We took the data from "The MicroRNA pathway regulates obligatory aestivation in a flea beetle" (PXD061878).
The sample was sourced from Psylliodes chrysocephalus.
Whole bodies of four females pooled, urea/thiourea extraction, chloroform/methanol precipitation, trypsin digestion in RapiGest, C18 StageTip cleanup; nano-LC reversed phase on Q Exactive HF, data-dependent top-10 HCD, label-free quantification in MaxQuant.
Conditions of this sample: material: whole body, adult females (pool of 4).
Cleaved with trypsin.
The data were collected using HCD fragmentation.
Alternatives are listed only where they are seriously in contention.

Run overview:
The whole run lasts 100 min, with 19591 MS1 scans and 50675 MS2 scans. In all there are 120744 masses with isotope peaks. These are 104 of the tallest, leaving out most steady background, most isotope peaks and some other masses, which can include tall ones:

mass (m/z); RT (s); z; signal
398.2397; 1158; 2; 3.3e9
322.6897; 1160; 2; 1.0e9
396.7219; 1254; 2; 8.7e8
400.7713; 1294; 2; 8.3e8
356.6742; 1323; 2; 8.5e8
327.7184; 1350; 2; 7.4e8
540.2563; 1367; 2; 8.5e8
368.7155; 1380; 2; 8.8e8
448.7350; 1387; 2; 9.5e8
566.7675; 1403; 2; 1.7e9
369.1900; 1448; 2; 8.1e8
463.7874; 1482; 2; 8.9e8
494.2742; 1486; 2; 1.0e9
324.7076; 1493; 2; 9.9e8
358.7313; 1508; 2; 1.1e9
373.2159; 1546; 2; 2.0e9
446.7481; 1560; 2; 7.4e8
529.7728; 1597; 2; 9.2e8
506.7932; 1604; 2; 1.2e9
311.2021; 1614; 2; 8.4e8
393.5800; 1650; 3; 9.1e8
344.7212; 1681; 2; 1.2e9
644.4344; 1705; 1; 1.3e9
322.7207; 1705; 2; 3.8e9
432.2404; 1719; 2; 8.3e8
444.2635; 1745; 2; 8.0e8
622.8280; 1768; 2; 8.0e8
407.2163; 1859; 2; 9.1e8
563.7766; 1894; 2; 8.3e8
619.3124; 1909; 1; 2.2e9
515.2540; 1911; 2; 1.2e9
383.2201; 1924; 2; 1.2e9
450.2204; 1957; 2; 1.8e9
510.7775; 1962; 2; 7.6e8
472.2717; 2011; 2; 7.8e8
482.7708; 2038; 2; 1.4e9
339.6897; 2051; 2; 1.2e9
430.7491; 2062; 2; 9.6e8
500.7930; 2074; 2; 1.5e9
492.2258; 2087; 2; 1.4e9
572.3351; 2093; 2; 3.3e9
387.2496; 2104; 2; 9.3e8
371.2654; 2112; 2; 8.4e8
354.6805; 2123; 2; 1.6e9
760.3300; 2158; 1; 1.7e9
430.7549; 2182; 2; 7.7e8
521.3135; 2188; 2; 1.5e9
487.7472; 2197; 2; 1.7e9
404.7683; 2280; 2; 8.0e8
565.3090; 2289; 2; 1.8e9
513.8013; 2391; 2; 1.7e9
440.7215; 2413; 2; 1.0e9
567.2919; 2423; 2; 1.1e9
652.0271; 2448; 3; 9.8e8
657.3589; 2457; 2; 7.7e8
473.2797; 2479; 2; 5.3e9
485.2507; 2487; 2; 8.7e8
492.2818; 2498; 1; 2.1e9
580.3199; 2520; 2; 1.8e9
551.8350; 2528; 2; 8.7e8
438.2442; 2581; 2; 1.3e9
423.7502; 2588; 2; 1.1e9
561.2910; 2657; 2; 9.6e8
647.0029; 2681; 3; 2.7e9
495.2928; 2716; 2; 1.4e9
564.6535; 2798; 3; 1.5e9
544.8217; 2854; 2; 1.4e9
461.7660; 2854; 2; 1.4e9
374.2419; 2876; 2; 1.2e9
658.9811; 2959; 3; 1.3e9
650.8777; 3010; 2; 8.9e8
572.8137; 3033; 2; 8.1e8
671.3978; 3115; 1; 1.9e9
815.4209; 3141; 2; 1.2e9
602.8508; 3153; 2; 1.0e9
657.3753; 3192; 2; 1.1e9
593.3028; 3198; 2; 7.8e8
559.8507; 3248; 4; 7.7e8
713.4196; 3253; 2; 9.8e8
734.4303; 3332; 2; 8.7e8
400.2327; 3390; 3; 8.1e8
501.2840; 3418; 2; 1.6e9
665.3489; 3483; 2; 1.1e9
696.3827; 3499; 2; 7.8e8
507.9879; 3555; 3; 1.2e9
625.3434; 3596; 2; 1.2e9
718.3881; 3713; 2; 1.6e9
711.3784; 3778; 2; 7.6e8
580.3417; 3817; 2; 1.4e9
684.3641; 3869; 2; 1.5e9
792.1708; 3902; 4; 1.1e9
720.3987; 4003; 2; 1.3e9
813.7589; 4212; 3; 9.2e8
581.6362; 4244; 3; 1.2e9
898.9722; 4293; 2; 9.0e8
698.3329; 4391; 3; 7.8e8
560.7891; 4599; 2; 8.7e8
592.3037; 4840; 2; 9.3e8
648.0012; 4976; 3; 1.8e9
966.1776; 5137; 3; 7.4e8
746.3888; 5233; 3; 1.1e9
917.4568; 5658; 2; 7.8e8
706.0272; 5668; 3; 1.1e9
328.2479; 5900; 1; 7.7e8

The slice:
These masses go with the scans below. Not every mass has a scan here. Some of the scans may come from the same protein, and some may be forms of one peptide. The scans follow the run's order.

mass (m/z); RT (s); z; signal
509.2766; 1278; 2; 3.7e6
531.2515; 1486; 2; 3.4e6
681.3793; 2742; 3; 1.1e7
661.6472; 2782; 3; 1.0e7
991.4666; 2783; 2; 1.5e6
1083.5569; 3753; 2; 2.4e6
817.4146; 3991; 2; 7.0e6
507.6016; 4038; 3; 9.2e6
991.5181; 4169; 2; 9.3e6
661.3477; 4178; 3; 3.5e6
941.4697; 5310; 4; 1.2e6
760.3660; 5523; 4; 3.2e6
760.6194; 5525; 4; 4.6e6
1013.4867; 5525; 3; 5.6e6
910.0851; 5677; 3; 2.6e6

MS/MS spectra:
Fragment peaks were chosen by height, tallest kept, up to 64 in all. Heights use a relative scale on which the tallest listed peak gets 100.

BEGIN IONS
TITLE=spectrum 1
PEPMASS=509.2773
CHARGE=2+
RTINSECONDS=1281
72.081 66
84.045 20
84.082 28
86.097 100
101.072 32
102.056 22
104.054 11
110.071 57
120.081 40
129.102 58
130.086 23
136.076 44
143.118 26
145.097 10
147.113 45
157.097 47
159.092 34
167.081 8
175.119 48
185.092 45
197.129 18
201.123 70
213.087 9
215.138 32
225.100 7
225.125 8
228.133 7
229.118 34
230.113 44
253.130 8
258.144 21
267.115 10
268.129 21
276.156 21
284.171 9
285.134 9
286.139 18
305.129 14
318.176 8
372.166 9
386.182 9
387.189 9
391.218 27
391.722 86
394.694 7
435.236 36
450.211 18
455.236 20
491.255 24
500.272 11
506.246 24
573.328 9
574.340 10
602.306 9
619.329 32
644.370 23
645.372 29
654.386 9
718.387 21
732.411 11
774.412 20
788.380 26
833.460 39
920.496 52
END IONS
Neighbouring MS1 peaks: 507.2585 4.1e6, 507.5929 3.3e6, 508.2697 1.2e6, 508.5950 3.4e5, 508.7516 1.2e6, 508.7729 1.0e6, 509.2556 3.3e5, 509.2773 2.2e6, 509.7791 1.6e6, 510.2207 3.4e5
Best match: PSTLLTEEK
Match confidence: 99%
Protein: Eukaryotic translation initiation factor 3 subunit B (PSYICH_LOCUS8785, A0A9P0CS34)
Assignments: 147.113 [y1+] | 276.156 [y2+] | 506.246 [y4+] | 619.329 [y5+] | 732.411 [y6+] | 833.460 [y7+] | 920.496 [y8+] | 185.092 [b2+] | 286.139 [b3+] | 129.102 [y1-H2O+] | 130.086 [y1-NH3+] | 387.189 [y3-H2O+] | 602.306 [y5-NH3+] | 167.081 [b2-H2O+] | 268.129 [b3-H2O+] | 157.097 [a2+] | 258.144 [a3+] | 500.272 [p-H2O++] | 84.045 [imm(E-H2O)] | 84.082 [imm(K-NH3)] | 86.097 [imm(L/I)] | 102.056 [imm(E)]

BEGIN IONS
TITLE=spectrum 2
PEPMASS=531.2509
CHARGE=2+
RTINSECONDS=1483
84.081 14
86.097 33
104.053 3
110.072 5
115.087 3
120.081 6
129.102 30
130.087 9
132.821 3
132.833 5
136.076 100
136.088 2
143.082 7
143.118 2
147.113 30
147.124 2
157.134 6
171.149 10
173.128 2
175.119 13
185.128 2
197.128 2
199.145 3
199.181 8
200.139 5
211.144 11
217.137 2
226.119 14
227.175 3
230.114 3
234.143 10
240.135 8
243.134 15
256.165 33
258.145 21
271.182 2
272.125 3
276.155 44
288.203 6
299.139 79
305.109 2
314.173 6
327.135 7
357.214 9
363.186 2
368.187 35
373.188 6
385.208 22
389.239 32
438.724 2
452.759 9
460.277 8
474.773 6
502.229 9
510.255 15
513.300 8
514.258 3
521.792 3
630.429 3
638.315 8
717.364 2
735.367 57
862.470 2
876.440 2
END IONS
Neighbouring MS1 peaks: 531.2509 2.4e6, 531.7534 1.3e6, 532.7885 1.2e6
Best match: YYPQFESK
Match confidence: 99%
Protein: Eukaryotic translation initiation factor 3 subunit B (PSYICH_LOCUS8785, A0A9P0CS34)
Assignments: 147.113 [y1+] | 234.143 [y2+] | 363.186 [y3+] | 510.255 [y4+] | 638.315 [y5+] | 735.367 [y6+] | 368.187 [y6++] | 327.135 [b2+] | 129.102 [y1-H2O+] | 130.087 [y1-NH3+] | 717.364 [y6-H2O+] | 299.139 [a2+] | 226.119 [internal-PQ] | 373.188 [internal-PQF] | 502.229 [internal-PQFE] | 84.081 [imm(K-NH3)] | 120.081 [imm(F)] | 136.076 [imm(Y)]

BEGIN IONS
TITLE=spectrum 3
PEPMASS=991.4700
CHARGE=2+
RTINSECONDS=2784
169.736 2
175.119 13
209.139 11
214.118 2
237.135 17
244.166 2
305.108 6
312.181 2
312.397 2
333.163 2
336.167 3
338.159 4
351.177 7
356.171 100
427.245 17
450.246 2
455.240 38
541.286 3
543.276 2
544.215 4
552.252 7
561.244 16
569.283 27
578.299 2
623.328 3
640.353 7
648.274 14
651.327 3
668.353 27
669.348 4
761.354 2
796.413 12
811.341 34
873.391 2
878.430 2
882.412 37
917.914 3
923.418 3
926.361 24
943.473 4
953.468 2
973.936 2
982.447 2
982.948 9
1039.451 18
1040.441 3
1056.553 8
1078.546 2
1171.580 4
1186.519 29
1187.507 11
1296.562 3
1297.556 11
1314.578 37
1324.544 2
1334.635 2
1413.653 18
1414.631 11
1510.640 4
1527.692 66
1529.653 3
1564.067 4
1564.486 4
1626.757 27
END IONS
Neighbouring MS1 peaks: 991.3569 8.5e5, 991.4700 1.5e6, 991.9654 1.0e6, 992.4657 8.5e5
Best match: FAHVNVQFIDYSPC(+57.02)ER
Match confidence: 99%
Protein: Eukaryotic translation initiation factor 3 subunit B (PSYICH_LOCUS8785, A0A9P0CS34)
Assignments: 175.119 [y1+] | 561.244 [y4+] | 648.274 [y5+] | 811.341 [y6+] | 926.361 [y7+] | 1039.451 [y8+] | 1186.519 [y9+] | 1314.578 [y10+] | 1413.653 [y11+] | 1527.692 [y12+] | 1626.757 [y13+] | 882.412 [y14++] | 356.171 [b3+] | 455.240 [b4+] | 569.283 [b5+] | 668.353 [b6+] | 796.413 [b7+] | 943.473 [b8+] | 1056.553 [b9+] | 1171.580 [b10+] | 544.215 [y4-NH3+] | 1296.562 [y10-H2O+] | 1297.556 [y10-NH3+] | 338.159 [b3-H2O+] | 552.252 [b5-NH3+] | 651.327 [b6-NH3+] | 427.245 [a4+] | 541.286 [a5+] | 640.353 [a6+] | 982.948 [p-NH3++] | 209.139 [internal-HV-CO] | 214.118 [internal-VN] | 237.135 [internal-HV] | 351.177 [internal-HVN] | 450.246 [internal-HVNV]

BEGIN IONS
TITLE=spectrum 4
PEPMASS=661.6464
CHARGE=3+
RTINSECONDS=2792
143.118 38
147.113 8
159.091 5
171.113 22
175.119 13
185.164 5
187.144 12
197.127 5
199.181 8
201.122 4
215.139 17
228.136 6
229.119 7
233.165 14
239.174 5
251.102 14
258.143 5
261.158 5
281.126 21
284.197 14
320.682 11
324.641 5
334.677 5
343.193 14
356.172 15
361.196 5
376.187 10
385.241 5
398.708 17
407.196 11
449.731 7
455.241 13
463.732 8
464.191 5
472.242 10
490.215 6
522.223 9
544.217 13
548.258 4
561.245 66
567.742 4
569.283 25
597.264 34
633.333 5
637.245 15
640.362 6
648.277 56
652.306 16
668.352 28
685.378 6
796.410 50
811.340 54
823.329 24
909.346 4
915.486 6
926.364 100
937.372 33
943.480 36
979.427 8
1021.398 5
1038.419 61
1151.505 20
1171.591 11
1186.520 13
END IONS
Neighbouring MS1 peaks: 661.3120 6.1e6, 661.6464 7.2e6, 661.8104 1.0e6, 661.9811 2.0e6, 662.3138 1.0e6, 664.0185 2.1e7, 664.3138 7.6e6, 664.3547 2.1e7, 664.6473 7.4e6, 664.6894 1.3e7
Best match: FAHVNVQFIDYSPC(+57.02)ER with an M+1 precursor
Match confidence: 99%
Protein: Eukaryotic translation initiation factor 3 subunit B (PSYICH_LOCUS8785, A0A9P0CS34)
Assignments: 175.119 [y1+] | 464.191 [y3+] | 561.245 [y4+] | 281.126 [y4++] | 648.277 [y5+] | 324.641 [y5++] | 811.340 [y6+] | 926.364 [y7+] | 1186.520 [y9+] | 356.172 [b3+] | 455.241 [b4+] | 569.283 [b5+] | 668.352 [b6+] | 334.677 [b6++] | 796.410 [b7+] | 398.708 [b7++] | 943.480 [b8+] | 472.242 [b8++] | 1171.591 [b10+] | 544.217 [y4-NH3+] | 909.346 [y7-NH3+] | 463.732 [b8-NH3++] | 915.486 [a8+] | 201.122 [internal-ID-CO] | 228.136 [internal-VQ] | 229.119 [internal-ID] | 233.165 [internal-FI-CO] | 251.102 [internal-YS] | 261.158 [internal-FI] | 376.187 [internal-FID]

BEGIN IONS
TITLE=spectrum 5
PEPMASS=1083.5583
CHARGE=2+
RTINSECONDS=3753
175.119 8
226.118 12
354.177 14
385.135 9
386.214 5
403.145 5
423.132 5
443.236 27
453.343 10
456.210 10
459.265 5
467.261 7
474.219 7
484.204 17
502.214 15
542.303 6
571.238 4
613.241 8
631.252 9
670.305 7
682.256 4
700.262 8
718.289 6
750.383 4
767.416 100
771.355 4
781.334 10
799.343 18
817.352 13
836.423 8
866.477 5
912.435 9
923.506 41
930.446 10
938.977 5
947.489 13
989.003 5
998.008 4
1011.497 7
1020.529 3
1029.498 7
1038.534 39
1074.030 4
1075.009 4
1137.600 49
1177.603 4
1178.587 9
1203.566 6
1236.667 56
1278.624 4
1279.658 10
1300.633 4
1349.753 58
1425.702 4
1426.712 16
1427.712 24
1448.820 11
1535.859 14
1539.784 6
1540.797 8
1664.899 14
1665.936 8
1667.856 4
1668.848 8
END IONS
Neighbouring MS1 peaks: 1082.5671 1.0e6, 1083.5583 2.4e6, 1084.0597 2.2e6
Best match: ETDGVESVIVVDGVPQVGPNR
Match confidence: 99%
Protein: Eukaryotic translation initiation factor 3 subunit B (PSYICH_LOCUS8785, A0A9P0CS34)
Assignments: 175.119 [y1+] | 386.214 [y3+] | 443.236 [y4+] | 542.303 [y5+] | 767.416 [y7+] | 866.477 [y8+] | 923.506 [y9+] | 1038.534 [y10+] | 1137.600 [y11+] | 1236.667 [y12+] | 1349.753 [y13+] | 1448.820 [y14+] | 1535.859 [y15+] | 1664.899 [y16+] | 403.145 [b4+] | 502.214 [b5+] | 631.252 [b6+] | 718.289 [b7+] | 817.352 [b8+] | 930.446 [b9+] | 1029.498 [b10+] | 1300.633 [b13+] | 750.383 [y7-NH3+] | 1020.529 [y10-H2O+] | 385.135 [b4-H2O+] | 484.204 [b5-H2O+] | 613.241 [b6-H2O+] | 799.343 [b8-H2O+] | 912.435 [b9-H2O+] | 1011.497 [b10-H2O+] | 474.219 [a5+] | 226.118 [internal-PQ]

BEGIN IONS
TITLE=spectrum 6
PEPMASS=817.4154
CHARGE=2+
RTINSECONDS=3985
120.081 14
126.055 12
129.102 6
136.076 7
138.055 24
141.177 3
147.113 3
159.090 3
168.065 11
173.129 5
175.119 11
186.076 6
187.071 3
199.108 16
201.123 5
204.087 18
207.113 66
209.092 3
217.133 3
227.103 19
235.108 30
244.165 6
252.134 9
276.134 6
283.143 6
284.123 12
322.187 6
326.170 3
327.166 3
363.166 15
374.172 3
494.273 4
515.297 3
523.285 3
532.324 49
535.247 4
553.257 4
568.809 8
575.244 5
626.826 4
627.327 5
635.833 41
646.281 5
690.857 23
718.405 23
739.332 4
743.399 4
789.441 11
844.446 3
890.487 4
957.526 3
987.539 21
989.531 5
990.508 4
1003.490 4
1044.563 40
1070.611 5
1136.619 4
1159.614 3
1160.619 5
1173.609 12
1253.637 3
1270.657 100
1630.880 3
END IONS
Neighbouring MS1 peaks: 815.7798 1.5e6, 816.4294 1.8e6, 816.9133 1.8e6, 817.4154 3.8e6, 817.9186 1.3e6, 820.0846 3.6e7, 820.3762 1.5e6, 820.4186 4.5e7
Best match: SFQPEGPTAWPIFR with an M+1 precursor
Match confidence: 99%
Protein: Eukaryotic translation initiation factor 3 subunit B (PSYICH_LOCUS8785, A0A9P0CS34)
Assignments: 175.119 [y1+] | 322.187 [y2+] | 532.324 [y4+] | 718.405 [y5+] | 789.441 [y6+] | 890.487 [y7+] | 987.539 [y8+] | 494.273 [y8++] | 1044.563 [y9+] | 1173.609 [y10+] | 1270.657 [y11+] | 635.833 [y11++] | 235.108 [b2+] | 363.166 [b3+] | 646.281 [b6+] | 515.297 [y4-NH3+] | 1253.637 [y11-NH3+] | 626.826 [y11-H2O++] | 690.857 [y12-H2O++] | 207.113 [a2+] | 187.071 [internal-EG] | 199.108 [internal-PT] | 209.092 [internal-PE-H2O] | 227.103 [internal-PE] | 276.134 [internal-FQ] | 284.123 [internal-PEG] | 327.166 [internal-GPTA] | 553.257 [internal-PEGPTA] | 120.081 [imm(F)] | 159.090 [imm(W)] | 627.327 [y11-H2O++ isotope]

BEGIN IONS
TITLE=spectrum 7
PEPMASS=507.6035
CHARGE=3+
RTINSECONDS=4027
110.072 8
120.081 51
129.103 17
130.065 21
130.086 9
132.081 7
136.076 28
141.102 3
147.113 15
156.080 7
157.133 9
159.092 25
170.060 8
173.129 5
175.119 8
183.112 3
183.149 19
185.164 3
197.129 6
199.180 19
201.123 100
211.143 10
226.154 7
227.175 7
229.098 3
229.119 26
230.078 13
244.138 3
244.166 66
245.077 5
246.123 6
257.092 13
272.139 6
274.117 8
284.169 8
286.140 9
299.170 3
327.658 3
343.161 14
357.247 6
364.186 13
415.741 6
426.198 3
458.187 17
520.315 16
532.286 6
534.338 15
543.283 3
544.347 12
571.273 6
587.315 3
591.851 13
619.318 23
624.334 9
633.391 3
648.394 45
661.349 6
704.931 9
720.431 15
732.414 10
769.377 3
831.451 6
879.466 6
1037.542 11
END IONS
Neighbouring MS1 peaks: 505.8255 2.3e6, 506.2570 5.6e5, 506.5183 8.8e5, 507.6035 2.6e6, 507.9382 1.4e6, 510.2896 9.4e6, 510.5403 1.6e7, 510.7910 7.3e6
Best match: WSPLGTFLSTFHK
Match confidence: 99%
Protein: Eukaryotic translation initiation factor 3 subunit B (PSYICH_LOCUS8785, A0A9P0CS34)
Assignments: 147.113 [y1+] | 284.169 [y2+] | 532.286 [y4+] | 619.318 [y5+] | 732.414 [y6+] | 879.466 [y7+] | 1037.542 [y9+] | 624.334 [y11++] | 274.117 [b2+] | 129.103 [y1-H2O+] | 130.086 [y1-NH3+] | 246.123 [a2+] | 110.072 [imm(H)] | 120.081 [imm(F)] | 159.092 [imm(W)]

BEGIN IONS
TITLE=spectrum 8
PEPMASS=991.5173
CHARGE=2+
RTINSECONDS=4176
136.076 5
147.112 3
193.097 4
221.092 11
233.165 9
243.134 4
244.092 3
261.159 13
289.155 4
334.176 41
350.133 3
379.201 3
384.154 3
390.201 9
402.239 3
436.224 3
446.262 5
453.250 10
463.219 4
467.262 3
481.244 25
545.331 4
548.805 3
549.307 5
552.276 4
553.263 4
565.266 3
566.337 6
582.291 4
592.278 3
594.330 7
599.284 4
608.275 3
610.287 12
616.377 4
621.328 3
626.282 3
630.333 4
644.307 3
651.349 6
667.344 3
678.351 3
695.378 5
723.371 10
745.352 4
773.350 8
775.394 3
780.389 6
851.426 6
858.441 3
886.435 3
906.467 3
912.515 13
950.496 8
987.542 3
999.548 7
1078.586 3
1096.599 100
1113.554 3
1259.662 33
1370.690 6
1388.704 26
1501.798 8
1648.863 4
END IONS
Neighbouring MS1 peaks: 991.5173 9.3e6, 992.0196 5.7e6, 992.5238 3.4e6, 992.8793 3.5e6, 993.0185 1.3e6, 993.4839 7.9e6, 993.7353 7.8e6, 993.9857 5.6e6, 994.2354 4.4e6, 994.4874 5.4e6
Best match: GYIFIEYPSPAQAVEAVK
Match confidence: 99%
Protein: Eukaryotic translation initiation factor 3 subunit B (PSYICH_LOCUS8785, A0A9P0CS34)
Assignments: 147.112 [y1+] | 446.262 [y4+] | 545.331 [y5+] | 912.515 [y9+] | 999.548 [y10+] | 1096.599 [y11+] | 548.805 [y11++] | 1259.662 [y12+] | 630.333 [y12++] | 1388.704 [y13+] | 1501.798 [y14+] | 1648.863 [y15+] | 221.092 [b2+] | 334.176 [b3+] | 481.244 [b4+] | 594.330 [b5+] | 723.371 [b6+] | 886.435 [b7+] | 1078.586 [y11-H2O+] | 621.328 [y12-H2O++] | 1370.690 [y13-H2O+] | 193.097 [a2+] | 453.250 [a4+] | 566.337 [a5+] | 695.378 [a6+] | 858.441 [a7+] | 233.165 [internal-IF-CO] | 243.134 [internal-IE] | 261.159 [internal-IF] | 390.201 [internal-FIE] | 467.262 [internal-PAQAV] | 552.276 [internal-PSPAQA] | 553.263 [internal-FIEY] | 136.076 [imm(Y)]

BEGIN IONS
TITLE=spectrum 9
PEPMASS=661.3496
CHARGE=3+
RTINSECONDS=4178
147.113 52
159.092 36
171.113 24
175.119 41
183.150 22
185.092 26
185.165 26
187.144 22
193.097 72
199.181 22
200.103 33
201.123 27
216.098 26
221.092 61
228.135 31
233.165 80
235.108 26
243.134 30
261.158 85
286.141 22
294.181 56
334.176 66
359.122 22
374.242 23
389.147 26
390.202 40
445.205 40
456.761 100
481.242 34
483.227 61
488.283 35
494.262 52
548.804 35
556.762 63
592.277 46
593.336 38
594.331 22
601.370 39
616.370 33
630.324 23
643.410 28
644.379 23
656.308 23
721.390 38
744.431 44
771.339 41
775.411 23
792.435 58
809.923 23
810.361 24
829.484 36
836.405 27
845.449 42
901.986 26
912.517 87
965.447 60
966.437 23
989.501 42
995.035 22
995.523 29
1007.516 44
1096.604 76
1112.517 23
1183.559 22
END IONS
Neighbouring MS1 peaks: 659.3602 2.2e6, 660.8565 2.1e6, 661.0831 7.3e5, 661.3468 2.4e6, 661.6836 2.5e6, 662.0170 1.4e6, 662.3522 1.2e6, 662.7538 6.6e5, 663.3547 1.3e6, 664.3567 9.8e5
Same neutral mass as scan 8, in a different charge state and at about the same time. Shared peaks include scan 8's b2+, b3+, b4+, b5+, y1+, y9+, y11+ and y11++.
Best match: GYIFIEYPSPAQAVEAVK
Match confidence: 99%
Protein: Eukaryotic translation initiation factor 3 subunit B (PSYICH_LOCUS8785, A0A9P0CS34)
Assignments: 147.113 [y1+] | 616.370 [y6+] | 744.431 [y7+] | 912.517 [y9+] | 456.761 [y9++] | 1096.604 [y11+] | 548.804 [y11++] | 221.092 [b2+] | 334.176 [b3+] | 481.242 [b4+] | 594.331 [b5+] | 193.097 [a2+] | 390.202 [internal-FIE]
Probably co-isolated: VHGHEYLEFAQDDIC(+57.02)DLLNLNK (4+, m/z 661.57): 261.158 [y2+] | 374.242 [y3+] | 488.283 [y4+] | 601.370 [y5+] | 829.484 [y7+] | 836.405 [b7+] | 965.447 [b8+] | 1112.517 [b9+] | 1183.559 [b10+]

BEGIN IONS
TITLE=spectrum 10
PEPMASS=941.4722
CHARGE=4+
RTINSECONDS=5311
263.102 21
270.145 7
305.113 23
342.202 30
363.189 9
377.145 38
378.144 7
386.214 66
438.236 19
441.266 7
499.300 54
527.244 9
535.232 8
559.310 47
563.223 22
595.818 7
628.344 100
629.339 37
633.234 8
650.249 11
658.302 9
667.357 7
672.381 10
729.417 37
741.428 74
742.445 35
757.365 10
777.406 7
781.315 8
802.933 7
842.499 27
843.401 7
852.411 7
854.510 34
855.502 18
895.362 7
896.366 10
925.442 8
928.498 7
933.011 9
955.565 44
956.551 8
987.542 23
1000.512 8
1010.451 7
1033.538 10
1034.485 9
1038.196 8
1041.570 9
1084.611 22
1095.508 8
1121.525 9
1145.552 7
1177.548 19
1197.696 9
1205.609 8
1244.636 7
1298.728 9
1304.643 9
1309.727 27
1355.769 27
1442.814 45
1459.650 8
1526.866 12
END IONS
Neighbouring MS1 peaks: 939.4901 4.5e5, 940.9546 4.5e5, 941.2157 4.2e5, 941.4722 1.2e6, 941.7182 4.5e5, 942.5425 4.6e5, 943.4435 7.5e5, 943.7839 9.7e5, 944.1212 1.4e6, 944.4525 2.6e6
Best match: DFNWSPTDNVVAYWVAEDKDVPASVTLLELPNR with an M+2 precursor
Match confidence: 85%
Protein: Eukaryotic translation initiation factor 3 subunit B (PSYICH_LOCUS8785, A0A9P0CS34)
Assignments: 386.214 [y3+] | 499.300 [y4+] | 628.344 [y5+] | 741.428 [y6+] | 854.510 [y7+] | 955.565 [y8+] | 1309.727 [y12+] | 263.102 [b2+] | 377.145 [b3+] | 563.223 [b4+] | 650.249 [b5+] | 633.234 [b5-NH3+] | 535.232 [a4+] | 527.244 [internal-PTDNV]

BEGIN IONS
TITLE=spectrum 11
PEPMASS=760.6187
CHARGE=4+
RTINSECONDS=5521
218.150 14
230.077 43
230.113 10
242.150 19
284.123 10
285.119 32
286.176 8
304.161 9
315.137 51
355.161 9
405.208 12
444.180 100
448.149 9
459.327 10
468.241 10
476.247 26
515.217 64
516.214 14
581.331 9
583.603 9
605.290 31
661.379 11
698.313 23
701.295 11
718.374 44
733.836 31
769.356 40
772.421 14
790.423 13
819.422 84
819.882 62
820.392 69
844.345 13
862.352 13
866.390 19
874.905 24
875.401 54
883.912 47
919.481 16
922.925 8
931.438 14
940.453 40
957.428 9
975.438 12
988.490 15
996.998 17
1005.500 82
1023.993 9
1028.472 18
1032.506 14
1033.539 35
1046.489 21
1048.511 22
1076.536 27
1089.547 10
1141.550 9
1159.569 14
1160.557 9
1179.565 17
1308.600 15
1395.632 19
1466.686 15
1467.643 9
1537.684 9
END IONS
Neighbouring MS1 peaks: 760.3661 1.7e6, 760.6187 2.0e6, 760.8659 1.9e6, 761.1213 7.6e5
Best match: GGDMSLETALALLQTAASEMEEESDKIAK with an M+1 precursor
Match confidence: 99%
Protein: VPS37 C-terminal domain-containing protein (PSYICH_LOCUS9263, A0A9P0CXW8)
Assignments: 218.150 [y2+] | 459.327 [y4+] | 661.379 [y6+] | 790.423 [y7+] | 919.481 [y8+] | 1048.511 [y9+] | 1179.565 [y10+] | 1308.600 [y11+] | 1395.632 [y12+] | 698.313 [y12++] | 1466.686 [y13+] | 733.836 [y13++] | 1537.684 [y14+] | 769.356 [y14++] | 819.882 [y15++] | 883.912 [y16++] | 940.453 [y17++] | 996.998 [y18++] | 1032.506 [y19++] | 230.077 [b3+] | 448.149 [b5+] | 862.352 [b9+] | 975.438 [b10+] | 1046.489 [b11+] | 1159.569 [b12+] | 772.421 [y7-H2O+] | 874.905 [y16-H2O++] | 875.401 [y16-NH3++] | 931.438 [y17-H2O++] | 988.490 [y18-NH3++] | 1023.993 [y19-NH3++] | 844.345 [b9-H2O+] | 957.428 [b10-H2O+] | 1028.472 [b11-H2O+] | 1141.550 [b12-H2O+] | 230.113 [internal-QT] | 242.150 [internal-LQ] | 286.176 [internal-TAL]

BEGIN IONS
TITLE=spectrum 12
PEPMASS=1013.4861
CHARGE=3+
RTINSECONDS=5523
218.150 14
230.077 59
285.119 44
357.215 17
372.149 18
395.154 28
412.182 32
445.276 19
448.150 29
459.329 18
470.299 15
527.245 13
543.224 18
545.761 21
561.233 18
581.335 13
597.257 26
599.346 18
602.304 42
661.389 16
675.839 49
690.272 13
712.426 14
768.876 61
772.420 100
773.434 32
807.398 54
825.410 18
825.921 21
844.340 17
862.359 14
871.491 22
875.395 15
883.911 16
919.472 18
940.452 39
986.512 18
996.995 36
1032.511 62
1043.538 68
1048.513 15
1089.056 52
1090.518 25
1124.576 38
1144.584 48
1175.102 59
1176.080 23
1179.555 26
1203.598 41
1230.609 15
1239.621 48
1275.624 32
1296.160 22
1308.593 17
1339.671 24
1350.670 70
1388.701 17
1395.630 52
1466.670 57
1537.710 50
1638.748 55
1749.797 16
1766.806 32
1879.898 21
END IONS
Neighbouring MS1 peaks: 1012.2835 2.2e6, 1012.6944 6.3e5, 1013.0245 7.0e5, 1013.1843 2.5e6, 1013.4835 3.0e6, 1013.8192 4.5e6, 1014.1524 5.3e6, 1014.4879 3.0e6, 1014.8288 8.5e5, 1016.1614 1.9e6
Best match: GGDMSLETALALLQTAASEMEEESDKIAK
Match confidence: 99%
Protein: VPS37 C-terminal domain-containing protein (PSYICH_LOCUS9263, A0A9P0CXW8)
Assignments: 218.150 [y2+] | 459.329 [y4+] | 661.389 [y6+] | 919.472 [y8+] | 1048.513 [y9+] | 1179.555 [y10+] | 1308.593 [y11+] | 1395.630 [y12+] | 1466.670 [y13+] | 1537.710 [y14+] | 1638.748 [y15+] | 1766.806 [y16+] | 883.911 [y16++] | 1879.898 [y17+] | 940.452 [y17++] | 996.995 [y18++] | 1032.511 [y19++] | 1089.056 [y20++] | 1124.576 [y21++] | 1175.102 [y22++] | 1239.621 [y23++] | 1296.160 [y24++] | 1339.671 [y25++] | 230.077 [b3+] | 448.150 [b5+] | 561.233 [b6+] | 690.272 [b7+] | 862.359 [b9+] | 772.420 [y7-H2O+] | 1749.797 [y16-NH3+] | 875.395 [y16-NH3++] | 1230.609 [y23-H2O++] | 543.224 [b6-H2O+] | 844.340 [b9-H2O+] | 357.215 [internal-DKI]

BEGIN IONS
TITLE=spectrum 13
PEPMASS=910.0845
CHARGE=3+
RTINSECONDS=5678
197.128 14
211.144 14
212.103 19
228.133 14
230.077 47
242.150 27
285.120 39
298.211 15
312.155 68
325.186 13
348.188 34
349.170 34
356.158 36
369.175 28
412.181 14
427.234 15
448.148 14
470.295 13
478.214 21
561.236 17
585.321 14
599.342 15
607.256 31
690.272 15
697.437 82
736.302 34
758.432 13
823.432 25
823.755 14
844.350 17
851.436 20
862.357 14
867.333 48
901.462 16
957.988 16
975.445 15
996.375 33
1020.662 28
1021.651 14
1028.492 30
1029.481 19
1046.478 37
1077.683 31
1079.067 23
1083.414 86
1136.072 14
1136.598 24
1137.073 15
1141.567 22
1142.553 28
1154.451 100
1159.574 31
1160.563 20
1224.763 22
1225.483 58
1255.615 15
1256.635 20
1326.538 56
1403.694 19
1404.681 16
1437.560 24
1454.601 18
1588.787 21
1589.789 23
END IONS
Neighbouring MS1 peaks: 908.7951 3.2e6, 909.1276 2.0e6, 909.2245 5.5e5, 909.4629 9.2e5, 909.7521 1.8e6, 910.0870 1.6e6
Best match: GGDMSLETALALLQTAASEMEEESDK with an M+2 precursor
Match confidence: 99%
Protein: VPS37 C-terminal domain-containing protein (PSYICH_LOCUS9263, A0A9P0CXW8)
Assignments: 349.170 [y3+] | 478.214 [y4+] | 607.256 [y5+] | 736.302 [y6+] | 867.333 [y7+] | 996.375 [y8+] | 1083.414 [y9+] | 1154.451 [y10+] | 1225.483 [y11+] | 1326.538 [y12+] | 1454.601 [y13+] | 230.077 [b3+] | 448.148 [b5+] | 561.236 [b6+] | 690.272 [b7+] | 862.357 [b9+] | 975.445 [b10+] | 1046.478 [b11+] | 1159.574 [b12+] | 1437.560 [y13-NH3+] | 844.350 [b9-H2O+] | 1028.492 [b11-H2O+] | 1141.567 [b12-H2O+] | 242.150 [internal-LQ] | 298.211 [internal-LAL]

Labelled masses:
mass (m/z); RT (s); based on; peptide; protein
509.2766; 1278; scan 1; PSTLLTEEK; Eukaryotic translation initiation factor 3 subunit B (A0A9P0CS34)
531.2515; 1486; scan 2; YYPQFESK; Eukaryotic translation initiation factor 3 subunit B (A0A9P0CS34)
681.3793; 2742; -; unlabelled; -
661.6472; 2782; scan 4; FAHVNVQFIDYSPC(+57.02)ER with an M+1 precursor; Eukaryotic translation initiation factor 3 subunit B (A0A9P0CS34)
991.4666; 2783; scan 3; FAHVNVQFIDYSPC(+57.02)ER; Eukaryotic translation initiation factor 3 subunit B (A0A9P0CS34)
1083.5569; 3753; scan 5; ETDGVESVIVVDGVPQVGPNR; Eukaryotic translation initiation factor 3 subunit B (A0A9P0CS34)
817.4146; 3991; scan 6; SFQPEGPTAWPIFR with an M+1 precursor; Eukaryotic translation initiation factor 3 subunit B (A0A9P0CS34)
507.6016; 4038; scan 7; WSPLGTFLSTFHK; Eukaryotic translation initiation factor 3 subunit B (A0A9P0CS34)
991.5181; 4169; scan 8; GYIFIEYPSPAQAVEAVK; Eukaryotic translation initiation factor 3 subunit B (A0A9P0CS34)
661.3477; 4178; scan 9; GYIFIEYPSPAQAVEAVK; Eukaryotic translation initiation factor 3 subunit B (A0A9P0CS34)
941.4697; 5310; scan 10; DFNWSPTDNVVAYWVAEDKDVPASVTLLELPNR with an M+2 precursor; Eukaryotic translation initiation factor 3 subunit B (A0A9P0CS34)
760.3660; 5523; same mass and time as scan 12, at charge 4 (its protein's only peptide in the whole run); GGDMSLETALALLQTAASEMEEESDKIAK; VPS37 C-terminal domain-containing protein (A0A9P0CXW8) (rests on one peptide)
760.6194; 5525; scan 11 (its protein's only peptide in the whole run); GGDMSLETALALLQTAASEMEEESDKIAK with an M+1 precursor; VPS37 C-terminal domain-containing protein (A0A9P0CXW8) (rests on one peptide)
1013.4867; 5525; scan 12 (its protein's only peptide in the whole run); GGDMSLETALALLQTAASEMEEESDKIAK; VPS37 C-terminal domain-containing protein (A0A9P0CXW8) (rests on one peptide)
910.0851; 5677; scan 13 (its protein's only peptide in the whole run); GGDMSLETALALLQTAASEMEEESDK with an M+2 precursor; VPS37 C-terminal domain-containing protein (A0A9P0CXW8) (rests on one peptide)

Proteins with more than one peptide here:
- Scans 1, 2, 3, 4, 5, 6, 7, 8, 9 and 10: 8 peptides of Eukaryotic translation initiation factor 3 subunit B (PSYICH_LOCUS8785, A0A9P0CS34). These scans cover residues 58-78, 111-128, 222-234, 251-266, 298-311, 352-384, 600-608 and 619-626 of its 703 residues.
- Scans 11, 12 and 13: 2 peptides of VPS37 C-terminal domain-containing protein (PSYICH_LOCUS9263, A0A9P0CXW8). These scans cover residues 107-135 of its 241 residues.